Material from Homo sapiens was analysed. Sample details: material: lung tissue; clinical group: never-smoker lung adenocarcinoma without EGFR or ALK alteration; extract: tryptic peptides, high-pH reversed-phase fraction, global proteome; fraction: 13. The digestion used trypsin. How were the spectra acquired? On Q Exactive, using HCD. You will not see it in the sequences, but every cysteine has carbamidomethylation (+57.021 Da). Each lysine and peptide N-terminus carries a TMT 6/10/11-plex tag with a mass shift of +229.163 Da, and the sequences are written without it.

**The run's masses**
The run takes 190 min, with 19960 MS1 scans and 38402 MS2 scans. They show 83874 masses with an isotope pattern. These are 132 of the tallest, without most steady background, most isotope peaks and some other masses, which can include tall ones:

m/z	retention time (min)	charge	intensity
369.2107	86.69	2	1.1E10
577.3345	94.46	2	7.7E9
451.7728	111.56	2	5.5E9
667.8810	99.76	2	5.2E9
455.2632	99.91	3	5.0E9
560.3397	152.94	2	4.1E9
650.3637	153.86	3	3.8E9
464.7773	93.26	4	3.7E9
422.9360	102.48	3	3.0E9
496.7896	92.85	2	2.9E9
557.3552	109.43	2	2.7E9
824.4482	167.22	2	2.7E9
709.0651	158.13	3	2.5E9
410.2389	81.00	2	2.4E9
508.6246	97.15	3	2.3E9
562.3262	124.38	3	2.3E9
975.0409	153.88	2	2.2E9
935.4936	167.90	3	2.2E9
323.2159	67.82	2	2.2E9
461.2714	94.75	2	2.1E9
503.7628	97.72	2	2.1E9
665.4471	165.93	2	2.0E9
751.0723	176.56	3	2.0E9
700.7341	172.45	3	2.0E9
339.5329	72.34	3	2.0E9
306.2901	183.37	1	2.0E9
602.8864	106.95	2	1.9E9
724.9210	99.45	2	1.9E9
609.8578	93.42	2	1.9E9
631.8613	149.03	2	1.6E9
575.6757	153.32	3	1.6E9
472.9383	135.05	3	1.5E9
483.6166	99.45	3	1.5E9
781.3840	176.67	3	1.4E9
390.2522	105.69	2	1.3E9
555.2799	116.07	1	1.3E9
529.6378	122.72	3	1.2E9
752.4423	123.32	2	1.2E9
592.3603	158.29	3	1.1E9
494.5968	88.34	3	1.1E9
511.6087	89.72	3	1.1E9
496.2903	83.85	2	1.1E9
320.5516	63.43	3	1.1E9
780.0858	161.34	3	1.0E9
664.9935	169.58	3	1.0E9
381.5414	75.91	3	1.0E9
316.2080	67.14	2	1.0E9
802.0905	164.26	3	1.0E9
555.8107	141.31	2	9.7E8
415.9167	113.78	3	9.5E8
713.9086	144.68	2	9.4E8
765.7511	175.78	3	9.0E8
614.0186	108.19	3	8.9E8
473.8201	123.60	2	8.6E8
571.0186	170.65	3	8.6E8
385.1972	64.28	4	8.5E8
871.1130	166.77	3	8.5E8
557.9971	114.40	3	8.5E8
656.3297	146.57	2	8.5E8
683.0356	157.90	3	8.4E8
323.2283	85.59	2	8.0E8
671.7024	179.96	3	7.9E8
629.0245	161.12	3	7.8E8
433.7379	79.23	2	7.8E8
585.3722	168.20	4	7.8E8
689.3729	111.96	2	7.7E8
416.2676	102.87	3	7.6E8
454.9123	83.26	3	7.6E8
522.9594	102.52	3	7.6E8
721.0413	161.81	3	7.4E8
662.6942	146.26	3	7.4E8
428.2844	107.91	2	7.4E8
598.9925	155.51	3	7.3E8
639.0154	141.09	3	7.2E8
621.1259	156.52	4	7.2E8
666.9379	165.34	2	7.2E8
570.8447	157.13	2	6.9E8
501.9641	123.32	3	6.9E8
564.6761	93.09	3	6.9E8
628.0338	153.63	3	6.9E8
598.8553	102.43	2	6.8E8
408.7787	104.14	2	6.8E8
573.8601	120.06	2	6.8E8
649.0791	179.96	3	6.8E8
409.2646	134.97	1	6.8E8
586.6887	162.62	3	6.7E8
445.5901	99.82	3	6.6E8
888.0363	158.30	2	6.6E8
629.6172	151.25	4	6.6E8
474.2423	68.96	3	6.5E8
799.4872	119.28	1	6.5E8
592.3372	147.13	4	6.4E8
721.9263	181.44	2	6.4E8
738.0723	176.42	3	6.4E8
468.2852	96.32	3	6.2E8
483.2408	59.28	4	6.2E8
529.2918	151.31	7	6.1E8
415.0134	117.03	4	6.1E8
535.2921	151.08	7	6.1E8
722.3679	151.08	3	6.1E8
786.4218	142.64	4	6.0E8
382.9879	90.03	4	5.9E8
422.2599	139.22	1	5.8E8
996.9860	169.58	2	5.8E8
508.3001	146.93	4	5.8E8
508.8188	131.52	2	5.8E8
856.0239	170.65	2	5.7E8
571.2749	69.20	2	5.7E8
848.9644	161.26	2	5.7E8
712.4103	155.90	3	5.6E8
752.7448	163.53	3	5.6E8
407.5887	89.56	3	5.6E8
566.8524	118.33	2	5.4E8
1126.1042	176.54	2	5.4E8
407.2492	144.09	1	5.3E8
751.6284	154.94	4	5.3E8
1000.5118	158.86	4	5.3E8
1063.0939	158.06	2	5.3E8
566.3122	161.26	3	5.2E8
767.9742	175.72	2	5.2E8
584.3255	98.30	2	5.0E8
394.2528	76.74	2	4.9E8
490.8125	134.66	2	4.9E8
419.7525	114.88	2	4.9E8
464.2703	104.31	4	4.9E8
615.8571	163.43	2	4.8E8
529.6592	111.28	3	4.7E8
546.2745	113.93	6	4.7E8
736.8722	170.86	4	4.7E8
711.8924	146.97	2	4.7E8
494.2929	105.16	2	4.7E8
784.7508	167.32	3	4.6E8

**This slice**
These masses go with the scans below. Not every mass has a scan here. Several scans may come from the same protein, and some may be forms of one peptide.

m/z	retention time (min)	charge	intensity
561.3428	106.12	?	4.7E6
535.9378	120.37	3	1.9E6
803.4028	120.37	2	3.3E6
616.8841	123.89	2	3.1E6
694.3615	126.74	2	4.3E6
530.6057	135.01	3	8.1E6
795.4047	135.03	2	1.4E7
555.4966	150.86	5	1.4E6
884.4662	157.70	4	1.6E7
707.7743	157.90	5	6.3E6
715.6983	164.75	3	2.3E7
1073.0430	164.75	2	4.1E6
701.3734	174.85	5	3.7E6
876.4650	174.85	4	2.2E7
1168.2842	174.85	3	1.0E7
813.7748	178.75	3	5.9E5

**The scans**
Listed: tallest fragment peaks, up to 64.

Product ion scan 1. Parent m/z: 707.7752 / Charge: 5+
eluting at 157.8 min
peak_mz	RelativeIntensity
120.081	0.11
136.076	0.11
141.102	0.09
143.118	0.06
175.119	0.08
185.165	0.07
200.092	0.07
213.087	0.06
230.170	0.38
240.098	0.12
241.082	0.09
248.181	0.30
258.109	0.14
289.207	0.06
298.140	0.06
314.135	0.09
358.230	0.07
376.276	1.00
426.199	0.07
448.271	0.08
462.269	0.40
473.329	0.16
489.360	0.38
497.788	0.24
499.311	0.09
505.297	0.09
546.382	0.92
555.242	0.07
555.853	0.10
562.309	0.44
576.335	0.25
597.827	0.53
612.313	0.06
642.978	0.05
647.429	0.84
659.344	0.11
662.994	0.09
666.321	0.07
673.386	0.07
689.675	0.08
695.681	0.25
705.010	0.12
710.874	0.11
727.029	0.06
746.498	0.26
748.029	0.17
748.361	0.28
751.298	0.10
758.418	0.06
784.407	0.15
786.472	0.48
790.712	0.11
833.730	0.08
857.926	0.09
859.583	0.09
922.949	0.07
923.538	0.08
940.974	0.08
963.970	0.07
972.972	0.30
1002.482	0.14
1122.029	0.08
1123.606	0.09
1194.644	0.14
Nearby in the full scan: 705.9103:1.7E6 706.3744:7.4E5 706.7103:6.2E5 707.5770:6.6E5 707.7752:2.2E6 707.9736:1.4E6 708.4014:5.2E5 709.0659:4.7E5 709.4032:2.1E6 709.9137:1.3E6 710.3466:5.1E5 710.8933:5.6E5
What it could be:
1) QFAPIHAEAPEFM[Oxidation]EM[Oxidation]SVEQEILVTGIK (90%)
Fragment assignments: imm. F at 120.081 | intact tag at 230.170 | int. EQ-H2O at 240.098 | int. EQ at 258.109 | int. EAP at 298.140 | b1 at 358.230 | y1 at 376.276 | b6++ at 462.269 | y2 at 489.360 | b7++ at 497.788 | b2 at 505.297 | y3 at 546.382 | b8++ at 562.309 | b3 at 576.335 | b9++ at 597.827 | y4 at 647.429 | b4 at 673.386 | b11++ at 710.874 | y5 at 746.498 | b12++ at 784.407 | b5 at 786.472 | b13++ at 857.926 | y6 at 859.583 | b6 at 923.538 | b8 at 1123.606 | b9 at 1194.644

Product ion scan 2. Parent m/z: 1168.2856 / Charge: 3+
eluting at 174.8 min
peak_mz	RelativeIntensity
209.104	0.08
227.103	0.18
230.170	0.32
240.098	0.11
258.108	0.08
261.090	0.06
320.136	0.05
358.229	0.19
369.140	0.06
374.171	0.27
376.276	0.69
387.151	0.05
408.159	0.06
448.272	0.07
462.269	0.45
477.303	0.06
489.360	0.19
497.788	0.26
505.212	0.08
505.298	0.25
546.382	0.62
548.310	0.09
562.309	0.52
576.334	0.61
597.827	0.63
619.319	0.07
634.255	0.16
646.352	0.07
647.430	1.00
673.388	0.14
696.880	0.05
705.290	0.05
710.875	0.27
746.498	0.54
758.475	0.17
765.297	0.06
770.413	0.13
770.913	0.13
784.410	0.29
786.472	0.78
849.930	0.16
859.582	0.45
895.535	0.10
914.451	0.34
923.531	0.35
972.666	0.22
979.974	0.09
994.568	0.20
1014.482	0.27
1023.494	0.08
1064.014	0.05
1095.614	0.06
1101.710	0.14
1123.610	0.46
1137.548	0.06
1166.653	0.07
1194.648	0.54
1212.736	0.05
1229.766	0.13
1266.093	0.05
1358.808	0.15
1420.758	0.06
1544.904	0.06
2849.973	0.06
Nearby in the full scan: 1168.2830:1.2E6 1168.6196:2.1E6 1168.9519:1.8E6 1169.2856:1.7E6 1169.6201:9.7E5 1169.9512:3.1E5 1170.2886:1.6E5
Relative to scan 1, this peptide measures about 32.00 Da lighter. Recurring here: scan 1's b11++, b12++, y1, y2, y3, y4, y5 and y6.
What it could be:
1) QFAPIHAEAPEFMEMSVEQEILVTGIK (99%)
Fragment assignments: int. HA at 209.104 | int. PE at 227.103 | intact tag at 230.170 | int. EQ-H2O at 240.098 | int. EQ at 258.108 | int. ME at 261.090 | b1 at 358.229 | int. EQE-H2O at 369.140 | int. PEF at 374.171 | y1 at 376.276 | int. EQE at 387.151 | int. EFM at 408.159 | b6++ at 462.269 | a2 at 477.303 | y2 at 489.360 | b7++ at 497.788 | int. PEFM at 505.212 | b2 at 505.298 | y3 at 546.382 | b8++ at 562.309 | b3 at 576.334 | b9++ at 597.827 | int. PIHAEA at 619.319 | int. PEFME at 634.255 | b10++ at 646.352 | y4 at 647.430 | b4 at 673.388 | b11++ at 710.875 | y5 at 746.498 | a5 at 758.475 | int. PEFMEM at 765.297 | b12++ at 784.410 | b5 at 786.472 | b13++ at 849.930 | y6 at 859.582 | a6 at 895.535 | b14++ at 914.451 | b6 at 923.531 | y7 at 972.666 | b15++ at 979.974 | b7 at 994.568 | b16-H2O++ at 1014.482 | b16++ at 1023.494 | b17-H2O++ at 1064.014 | a8 at 1095.614 | y8 at 1101.710 | b8 at 1123.610 | b18++ at 1137.548 | a9 at 1166.653 | b9 at 1194.648 | y9-NH3 at 1212.736 | y9 at 1229.766 | b20++ at 1266.093 | y10 at 1358.808 | y12 at 1544.904

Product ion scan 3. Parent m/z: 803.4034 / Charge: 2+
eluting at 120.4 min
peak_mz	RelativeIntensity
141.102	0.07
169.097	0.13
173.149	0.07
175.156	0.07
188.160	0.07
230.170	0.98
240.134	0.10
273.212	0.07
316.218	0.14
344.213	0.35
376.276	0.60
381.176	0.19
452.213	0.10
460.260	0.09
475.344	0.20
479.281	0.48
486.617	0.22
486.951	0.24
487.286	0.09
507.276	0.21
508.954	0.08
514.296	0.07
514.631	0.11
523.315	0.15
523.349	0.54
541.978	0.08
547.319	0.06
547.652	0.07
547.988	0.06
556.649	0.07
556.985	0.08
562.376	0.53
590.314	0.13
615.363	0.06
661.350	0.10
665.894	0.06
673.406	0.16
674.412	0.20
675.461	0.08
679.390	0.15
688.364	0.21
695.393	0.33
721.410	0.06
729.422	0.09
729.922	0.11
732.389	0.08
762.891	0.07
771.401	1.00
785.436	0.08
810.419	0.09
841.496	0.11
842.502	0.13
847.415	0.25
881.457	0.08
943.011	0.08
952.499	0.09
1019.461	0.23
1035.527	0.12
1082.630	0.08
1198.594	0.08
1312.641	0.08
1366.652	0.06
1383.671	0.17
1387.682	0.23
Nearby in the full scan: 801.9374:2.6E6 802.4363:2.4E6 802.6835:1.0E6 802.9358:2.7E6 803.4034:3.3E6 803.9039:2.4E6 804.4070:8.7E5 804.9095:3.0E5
What it could be:
1) NYM[Oxidation]AADGDFK (99%)
Fragment assignments: intact tag at 230.170 | a1 at 316.218 | b1 at 344.213 | y1 at 376.276 | a2 at 479.281 | b2 at 507.276 | y2 at 523.349 | b3-CH4SO at 590.314 | b4-CH4SO at 661.350 | y4 at 695.393 | b5-CH4SO at 732.389 | precursor-CH4SO++ at 771.401 | y5 at 810.419 | b6-CH4SO at 847.415 | y6 at 881.457 | y7 at 952.499 | b8-CH4SO at 1019.461 | y8-CH4SO at 1035.527 | y9-CH4SO at 1198.594

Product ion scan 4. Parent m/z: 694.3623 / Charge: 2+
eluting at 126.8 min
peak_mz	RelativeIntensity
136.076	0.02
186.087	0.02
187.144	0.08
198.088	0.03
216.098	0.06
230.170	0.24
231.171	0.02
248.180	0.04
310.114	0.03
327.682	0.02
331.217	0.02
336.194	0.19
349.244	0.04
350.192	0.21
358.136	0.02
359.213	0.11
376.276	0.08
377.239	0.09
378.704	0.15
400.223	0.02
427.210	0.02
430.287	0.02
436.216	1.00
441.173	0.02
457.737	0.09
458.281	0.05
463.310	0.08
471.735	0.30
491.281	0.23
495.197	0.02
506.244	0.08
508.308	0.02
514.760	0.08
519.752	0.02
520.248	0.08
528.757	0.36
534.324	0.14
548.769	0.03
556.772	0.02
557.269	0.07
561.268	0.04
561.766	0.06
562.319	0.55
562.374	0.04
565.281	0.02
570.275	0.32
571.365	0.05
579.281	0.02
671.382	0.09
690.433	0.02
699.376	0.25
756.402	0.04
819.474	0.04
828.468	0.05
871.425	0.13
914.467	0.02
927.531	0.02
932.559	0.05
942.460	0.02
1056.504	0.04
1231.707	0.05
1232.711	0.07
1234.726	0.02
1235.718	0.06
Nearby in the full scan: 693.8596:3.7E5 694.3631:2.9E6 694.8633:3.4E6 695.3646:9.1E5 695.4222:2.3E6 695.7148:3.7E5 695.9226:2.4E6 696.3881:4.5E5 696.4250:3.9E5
What it could be:
1) FNAHGDANTIV (99%)
Fragment assignments: int. NA at 186.087 | int. NT-H2O at 198.088 | int. NT at 216.098 | intact tag at 230.170 | y2 at 231.171 | int. HGD at 310.114 | a1 at 349.244 | int. GDAN at 358.136 | b1 at 377.239 | b5++ at 378.704 | b6-H2O++ at 427.210 | b6++ at 436.216 | b7++ at 471.735 | b2 at 491.281 | y10++ at 506.244 | b8-H2O++ at 519.752 | b8-NH3++ at 520.248 | b8++ at 528.757 | a3 at 534.324 | b3 at 562.319 | b9-H2O++ at 570.275 | b9++ at 579.281 | a4 at 671.382 | b4 at 699.376 | b5 at 756.402 | b6 at 871.425 | a7 at 914.467 | b7 at 942.460 | b8 at 1056.504

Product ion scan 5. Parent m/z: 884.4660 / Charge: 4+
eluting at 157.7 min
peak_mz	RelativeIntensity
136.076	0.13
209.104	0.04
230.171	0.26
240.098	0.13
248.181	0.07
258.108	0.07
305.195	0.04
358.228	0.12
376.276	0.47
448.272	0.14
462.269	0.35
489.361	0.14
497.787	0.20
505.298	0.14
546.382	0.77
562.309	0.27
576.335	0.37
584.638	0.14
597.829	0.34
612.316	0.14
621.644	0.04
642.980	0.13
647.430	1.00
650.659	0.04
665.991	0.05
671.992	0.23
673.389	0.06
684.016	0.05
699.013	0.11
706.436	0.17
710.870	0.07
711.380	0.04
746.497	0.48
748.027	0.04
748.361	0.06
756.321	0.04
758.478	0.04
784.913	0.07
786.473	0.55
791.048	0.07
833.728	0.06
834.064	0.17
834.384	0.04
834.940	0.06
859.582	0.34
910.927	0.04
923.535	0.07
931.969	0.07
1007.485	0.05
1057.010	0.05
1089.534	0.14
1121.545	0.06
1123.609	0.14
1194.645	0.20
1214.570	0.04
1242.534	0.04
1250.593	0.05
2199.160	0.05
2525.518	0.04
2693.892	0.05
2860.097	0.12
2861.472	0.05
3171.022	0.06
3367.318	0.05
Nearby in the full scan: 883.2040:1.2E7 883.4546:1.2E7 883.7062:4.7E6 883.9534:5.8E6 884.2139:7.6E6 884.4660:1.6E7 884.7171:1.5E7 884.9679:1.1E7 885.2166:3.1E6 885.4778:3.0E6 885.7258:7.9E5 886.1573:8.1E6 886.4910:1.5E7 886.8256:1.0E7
The same neutral mass as scan 1, in a different charge state and at about the same time. Recurring here: scan 1's b9++, b11++, y1, y2, y3, y4, y5 and y6.
What it could be:
1) QFAPIHAEAPEFM[Oxidation]EM[Oxidation]SVEQEILVTGIK (99%)
Fragment assignments: int. HA at 209.104 | intact tag at 230.171 | int. EQ-H2O at 240.098 | int. EQ at 258.108 | b1 at 358.228 | y1 at 376.276 | b6++ at 462.269 | y2 at 489.361 | b7++ at 497.787 | b2 at 505.298 | y3 at 546.382 | b8++ at 562.309 | b3 at 576.335 | b9++ at 597.829 | y4 at 647.430 | b4 at 673.389 | b11++ at 710.870 | y5 at 746.497 | a5 at 758.478 | b5 at 786.473 | y6 at 859.582 | b6 at 923.535 | b8 at 1123.609 | b9 at 1194.645

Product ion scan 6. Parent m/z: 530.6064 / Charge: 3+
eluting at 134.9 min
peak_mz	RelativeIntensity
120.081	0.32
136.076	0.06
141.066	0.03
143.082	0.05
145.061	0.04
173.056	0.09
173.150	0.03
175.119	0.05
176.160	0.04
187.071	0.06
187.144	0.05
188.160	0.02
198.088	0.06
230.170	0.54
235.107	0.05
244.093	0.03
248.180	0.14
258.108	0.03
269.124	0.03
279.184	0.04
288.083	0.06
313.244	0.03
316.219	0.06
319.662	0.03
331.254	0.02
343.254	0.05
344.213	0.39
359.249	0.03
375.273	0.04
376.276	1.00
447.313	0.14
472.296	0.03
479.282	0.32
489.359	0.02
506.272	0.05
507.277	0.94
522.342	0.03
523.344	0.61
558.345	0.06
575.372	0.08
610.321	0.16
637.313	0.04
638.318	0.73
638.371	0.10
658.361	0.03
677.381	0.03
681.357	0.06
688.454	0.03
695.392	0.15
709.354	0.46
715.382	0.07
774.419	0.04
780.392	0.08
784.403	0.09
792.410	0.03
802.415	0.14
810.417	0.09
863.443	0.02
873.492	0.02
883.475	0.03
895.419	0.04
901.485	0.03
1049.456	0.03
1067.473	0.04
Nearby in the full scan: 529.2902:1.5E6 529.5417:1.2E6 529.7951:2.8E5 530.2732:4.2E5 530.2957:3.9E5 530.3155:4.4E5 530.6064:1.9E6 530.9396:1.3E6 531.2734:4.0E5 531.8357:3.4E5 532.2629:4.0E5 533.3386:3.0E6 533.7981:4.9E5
Compared with scan 3, this peptide measures about 15.99 Da lighter. The peaks in common include that scan's b1, b2, y1, y2, y4 and y5.
What it could be:
1) NYMAADGDFK (99%)
Fragment assignments: imm. F at 120.081 | imm. Y at 136.076 | int. AA at 143.082 | int. DG-CO at 145.061 | int. DG at 173.056 | int. AD at 187.071 | intact tag at 230.170 | int. ADG at 244.093 | int. AAD at 258.108 | int. DGD at 288.083 | a1 at 316.219 | b1 at 344.213 | y1-NH3 at 359.249 | y1 at 376.276 | a2 at 479.282 | b2 at 507.277 | y2 at 523.344 | a3 at 610.321 | b3 at 638.318 | y3 at 638.371 | y4-H2O at 677.381 | a4 at 681.357 | y4 at 695.392 | b4 at 709.354 | b5 at 780.392 | y5-H2O at 792.410 | y5 at 810.417 | y6-H2O at 863.443 | b6 at 895.419 | b8-H2O at 1049.456 | b8 at 1067.473

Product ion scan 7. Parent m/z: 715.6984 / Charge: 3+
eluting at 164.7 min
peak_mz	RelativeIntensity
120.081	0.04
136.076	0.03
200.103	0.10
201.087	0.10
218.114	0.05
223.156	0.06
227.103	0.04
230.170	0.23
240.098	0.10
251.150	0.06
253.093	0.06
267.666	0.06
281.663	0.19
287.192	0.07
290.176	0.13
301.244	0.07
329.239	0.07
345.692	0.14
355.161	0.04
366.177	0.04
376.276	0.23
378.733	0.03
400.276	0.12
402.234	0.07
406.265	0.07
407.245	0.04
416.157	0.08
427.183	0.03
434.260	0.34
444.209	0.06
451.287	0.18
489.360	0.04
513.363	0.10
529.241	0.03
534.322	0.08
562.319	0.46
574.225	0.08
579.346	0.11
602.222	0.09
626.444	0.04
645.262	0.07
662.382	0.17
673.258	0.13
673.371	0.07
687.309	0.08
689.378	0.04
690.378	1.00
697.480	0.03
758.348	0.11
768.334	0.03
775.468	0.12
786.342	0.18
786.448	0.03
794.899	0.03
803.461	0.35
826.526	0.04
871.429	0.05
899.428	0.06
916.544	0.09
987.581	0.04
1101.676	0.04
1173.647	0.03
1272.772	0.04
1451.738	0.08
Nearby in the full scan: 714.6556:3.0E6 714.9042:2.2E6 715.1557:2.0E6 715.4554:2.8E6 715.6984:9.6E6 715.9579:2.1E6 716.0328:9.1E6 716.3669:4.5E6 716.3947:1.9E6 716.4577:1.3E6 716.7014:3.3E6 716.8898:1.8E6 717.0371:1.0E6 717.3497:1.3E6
What it could be:
1) GFQQILAGEYDHLPEQA (99%)
Fragment assignments: imm. F at 120.081 | imm. Y at 136.076 | y2-H2O at 200.103 | y2-NH3 at 201.087 | y2 at 218.114 | int. HL-CO at 223.156 | int. PE at 227.103 | intact tag at 230.170 | int. HL at 251.150 | int. DH at 253.093 | b1 at 287.192 | int. PEQ at 355.161 | int. DHL at 366.177 | a2 at 406.265 | int. YDH at 416.157 | y4-NH3 at 427.183 | b2 at 434.260 | y4 at 444.209 | int. YDHL at 529.241 | a3 at 534.322 | b3 at 562.319 | a4 at 662.382 | b4 at 690.378 | a5 at 775.468 | b12++ at 794.899 | b5 at 803.461 | b6 at 916.544 | b7 at 987.581 | b9 at 1173.647 | b11 at 1451.738

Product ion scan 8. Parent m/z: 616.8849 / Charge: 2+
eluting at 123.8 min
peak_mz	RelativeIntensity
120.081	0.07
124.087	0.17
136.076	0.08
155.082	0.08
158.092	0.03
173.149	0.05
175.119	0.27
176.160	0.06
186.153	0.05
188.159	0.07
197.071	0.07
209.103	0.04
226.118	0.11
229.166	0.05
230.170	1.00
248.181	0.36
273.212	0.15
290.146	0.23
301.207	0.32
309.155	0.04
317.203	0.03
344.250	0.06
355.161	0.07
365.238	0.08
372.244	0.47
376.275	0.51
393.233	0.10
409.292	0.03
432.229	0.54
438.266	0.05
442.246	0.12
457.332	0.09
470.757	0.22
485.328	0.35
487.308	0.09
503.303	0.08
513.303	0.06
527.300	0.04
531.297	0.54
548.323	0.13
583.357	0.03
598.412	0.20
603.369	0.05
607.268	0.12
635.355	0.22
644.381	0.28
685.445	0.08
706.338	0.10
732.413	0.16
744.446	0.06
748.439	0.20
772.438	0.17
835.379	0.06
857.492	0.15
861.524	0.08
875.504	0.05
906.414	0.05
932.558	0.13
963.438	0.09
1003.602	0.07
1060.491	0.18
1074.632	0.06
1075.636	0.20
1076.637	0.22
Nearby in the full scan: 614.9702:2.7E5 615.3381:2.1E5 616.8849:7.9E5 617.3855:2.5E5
What it could be:
1) AAILSGDK (99%)
Fragment assignments: intact tag at 230.170 | a1 at 273.212 | b1 at 301.207 | a2 at 344.250 | b2 at 372.244 | y1 at 376.275 | a3 at 457.332 | b3 at 485.328 | y3-NH3 at 531.297 | y3 at 548.323 | b4 at 598.412 | y4 at 635.355 | b5 at 685.445 | y5 at 748.439 | b7 at 857.492 | y6 at 861.524 | y7 at 932.558

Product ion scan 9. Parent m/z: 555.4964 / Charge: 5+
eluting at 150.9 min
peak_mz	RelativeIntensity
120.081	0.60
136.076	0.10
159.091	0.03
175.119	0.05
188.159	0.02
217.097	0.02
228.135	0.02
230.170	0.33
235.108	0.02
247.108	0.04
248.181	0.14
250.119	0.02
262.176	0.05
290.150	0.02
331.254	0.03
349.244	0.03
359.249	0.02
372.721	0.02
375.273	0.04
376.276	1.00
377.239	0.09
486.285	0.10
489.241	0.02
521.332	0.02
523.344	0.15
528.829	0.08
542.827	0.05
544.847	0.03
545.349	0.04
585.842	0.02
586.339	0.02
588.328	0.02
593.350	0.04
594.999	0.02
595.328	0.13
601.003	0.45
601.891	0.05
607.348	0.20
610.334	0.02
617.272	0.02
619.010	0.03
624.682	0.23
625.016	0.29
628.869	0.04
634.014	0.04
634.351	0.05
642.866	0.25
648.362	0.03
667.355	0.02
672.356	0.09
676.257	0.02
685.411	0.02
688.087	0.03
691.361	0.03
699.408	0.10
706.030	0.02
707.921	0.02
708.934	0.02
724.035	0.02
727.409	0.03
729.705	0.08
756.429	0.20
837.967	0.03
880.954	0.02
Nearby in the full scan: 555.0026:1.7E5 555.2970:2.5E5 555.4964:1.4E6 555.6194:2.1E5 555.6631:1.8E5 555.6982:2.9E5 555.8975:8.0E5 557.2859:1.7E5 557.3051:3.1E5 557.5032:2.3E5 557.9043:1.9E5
What it could be:
1) FPNRLNLEAINYM[Oxidation]AADGDFK (90%)
Fragment assignments: imm. F at 120.081 | imm. Y at 136.076 | int. LN at 228.135 | intact tag at 230.170 | y2++ at 262.176 | a1 at 349.244 | y1-NH3 at 359.249 | b4++ at 372.721 | y1 at 376.276 | b1 at 377.239 | b6++ at 486.285 | y2 at 523.344 | b7++ at 542.827 | int. PNRLN at 595.328 | b8++ at 607.348 | b9-NH3++ at 634.351 | b9++ at 642.866 | b10++ at 699.408 | b4-NH3 at 727.409 | b11++ at 756.429 | b12++ at 837.967

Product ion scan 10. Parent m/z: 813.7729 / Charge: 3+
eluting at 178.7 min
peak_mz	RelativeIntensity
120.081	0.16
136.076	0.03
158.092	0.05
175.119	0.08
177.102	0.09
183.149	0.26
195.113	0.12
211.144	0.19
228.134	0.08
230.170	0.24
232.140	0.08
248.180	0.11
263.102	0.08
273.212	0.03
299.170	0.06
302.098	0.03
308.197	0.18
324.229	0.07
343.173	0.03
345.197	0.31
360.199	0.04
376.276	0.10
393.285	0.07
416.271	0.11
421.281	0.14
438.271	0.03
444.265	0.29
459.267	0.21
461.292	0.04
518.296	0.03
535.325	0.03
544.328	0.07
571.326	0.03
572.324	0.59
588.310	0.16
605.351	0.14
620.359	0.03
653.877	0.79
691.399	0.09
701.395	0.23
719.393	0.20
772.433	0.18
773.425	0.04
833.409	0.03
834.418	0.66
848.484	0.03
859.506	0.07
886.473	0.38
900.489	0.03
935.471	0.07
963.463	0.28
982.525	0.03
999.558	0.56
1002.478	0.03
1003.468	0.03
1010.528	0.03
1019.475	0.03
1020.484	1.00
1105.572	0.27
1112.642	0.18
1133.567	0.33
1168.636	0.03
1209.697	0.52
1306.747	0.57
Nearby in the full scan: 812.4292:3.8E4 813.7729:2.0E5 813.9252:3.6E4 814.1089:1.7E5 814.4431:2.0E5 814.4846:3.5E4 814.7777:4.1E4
What it could be:
1) DVQFDEGLPPILNALEVQGR (99%)
Fragment assignments: imm. F at 120.081 | y1-NH3 at 158.092 | y1 at 175.119 | int. LP-CO at 183.149 | int. PP at 195.113 | int. LP at 211.144 | int. VQ at 228.134 | intact tag at 230.170 | y2 at 232.140 | int. FD at 263.102 | int. LNA at 299.170 | int. DEG at 302.098 | int. LPP at 308.197 | int. PIL at 324.229 | y3-NH3 at 343.173 | b1 at 345.197 | y3 at 360.199 | a2 at 416.271 | int. LPPI at 421.281 | int. PILN at 438.271 | b2 at 444.265 | y4 at 459.267 | int. PPILN at 535.325 | a3 at 544.328 | b3 at 572.324 | y5 at 588.310 | y11++ at 605.351 | y12++ at 653.877 | a4 at 691.399 | y6 at 701.395 | b4 at 719.393 | y7 at 772.433 | b5 at 834.418 | y8 at 886.473 | a6 at 935.471 | b6 at 963.463 | y9-NH3 at 982.525 | y9 at 999.558 | b7-H2O at 1002.478 | b7 at 1020.484 | a8 at 1105.572 | y10 at 1112.642 | b8 at 1133.567 | y11 at 1209.697 | y12 at 1306.747

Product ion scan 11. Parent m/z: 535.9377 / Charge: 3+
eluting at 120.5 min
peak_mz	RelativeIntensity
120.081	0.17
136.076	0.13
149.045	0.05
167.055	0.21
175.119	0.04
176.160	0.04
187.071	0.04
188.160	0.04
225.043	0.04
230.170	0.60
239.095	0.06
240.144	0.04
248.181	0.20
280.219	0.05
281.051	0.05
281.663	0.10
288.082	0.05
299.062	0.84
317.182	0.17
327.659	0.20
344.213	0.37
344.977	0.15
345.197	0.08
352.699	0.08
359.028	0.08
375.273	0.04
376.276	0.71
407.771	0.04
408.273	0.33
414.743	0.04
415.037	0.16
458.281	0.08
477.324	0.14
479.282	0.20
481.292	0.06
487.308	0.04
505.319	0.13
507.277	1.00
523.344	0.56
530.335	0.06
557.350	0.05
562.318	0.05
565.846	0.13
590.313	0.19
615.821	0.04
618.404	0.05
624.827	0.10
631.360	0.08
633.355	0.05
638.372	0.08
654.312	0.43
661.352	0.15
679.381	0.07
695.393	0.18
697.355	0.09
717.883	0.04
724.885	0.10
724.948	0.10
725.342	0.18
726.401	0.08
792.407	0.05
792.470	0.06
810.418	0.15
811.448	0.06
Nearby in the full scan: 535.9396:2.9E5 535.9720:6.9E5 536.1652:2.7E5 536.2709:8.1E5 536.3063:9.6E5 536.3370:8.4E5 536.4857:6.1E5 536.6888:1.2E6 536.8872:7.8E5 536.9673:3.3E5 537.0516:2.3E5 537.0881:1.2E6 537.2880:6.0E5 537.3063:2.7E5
The same neutral mass as scan 3, at another charge and at about the same time. Recurring here: scan 3's b1, b2, y1, y2, y4 and y5.
What it could be:
1) NYM[Oxidation]AADGDFK (99%)
Fragment assignments: imm. F at 120.081 | imm. Y at 136.076 | int. AD at 187.071 | intact tag at 230.170 | int. DGD at 288.082 | b1 at 344.213 | y1 at 376.276 | a2 at 479.282 | b2 at 507.277 | y2 at 523.344 | b3-CH4SO at 590.313 | y3 at 638.372 | b3 at 654.312 | b4-CH4SO at 661.352 | y4 at 695.393 | a4 at 697.355 | b4 at 725.342 | y5-H2O at 792.407 | y5 at 810.418

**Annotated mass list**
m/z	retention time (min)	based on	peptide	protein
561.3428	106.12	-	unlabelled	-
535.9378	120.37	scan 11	NYM[Oxidation]AADGDFK	LGALS1
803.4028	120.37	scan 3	NYM[Oxidation]AADGDFK	LGALS1
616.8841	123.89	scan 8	AAILSGDK	HSPA8
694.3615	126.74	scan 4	FNAHGDANTIV	LGALS1
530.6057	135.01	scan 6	NYMAADGDFK	LGALS1
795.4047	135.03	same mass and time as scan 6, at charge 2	NYMAADGDFK	LGALS1
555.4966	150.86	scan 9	FPNRLNLEAINYM[Oxidation]AADGDFK	LGALS1
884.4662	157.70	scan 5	QFAPIHAEAPEFM[Oxidation]EM[Oxidation]SVEQEILVTGIK	ATP5F1B
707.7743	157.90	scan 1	QFAPIHAEAPEFM[Oxidation]EM[Oxidation]SVEQEILVTGIK	ATP5F1B
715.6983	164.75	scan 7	GFQQILAGEYDHLPEQA	ATP5F1B
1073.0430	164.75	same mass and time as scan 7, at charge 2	GFQQILAGEYDHLPEQA	ATP5F1B
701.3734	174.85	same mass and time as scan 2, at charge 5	QFAPIHAEAPEFMEMSVEQEILVTGIK	ATP5F1B
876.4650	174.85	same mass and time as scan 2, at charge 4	QFAPIHAEAPEFMEMSVEQEILVTGIK	ATP5F1B
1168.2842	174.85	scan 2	QFAPIHAEAPEFMEMSVEQEILVTGIK	ATP5F1B
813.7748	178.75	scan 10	DVQFDEGLPPILNALEVQGR	ATP5F1B

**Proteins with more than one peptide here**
- Scans 1, 2, 5, 7 and 10: 3 peptides of ATP synthase F(1) complex subunit beta, mitochondrial (ATP5F1B, P06576). These scans cover residues 72-91, 162-188 and 490-506 of its 529 residues.
- Scans 3, 4, 6, 9 and 11: 3 peptides of Galectin-1 (LGALS1, P09382). These scans cover residues 50-60 and 109-128 of its 135 residues.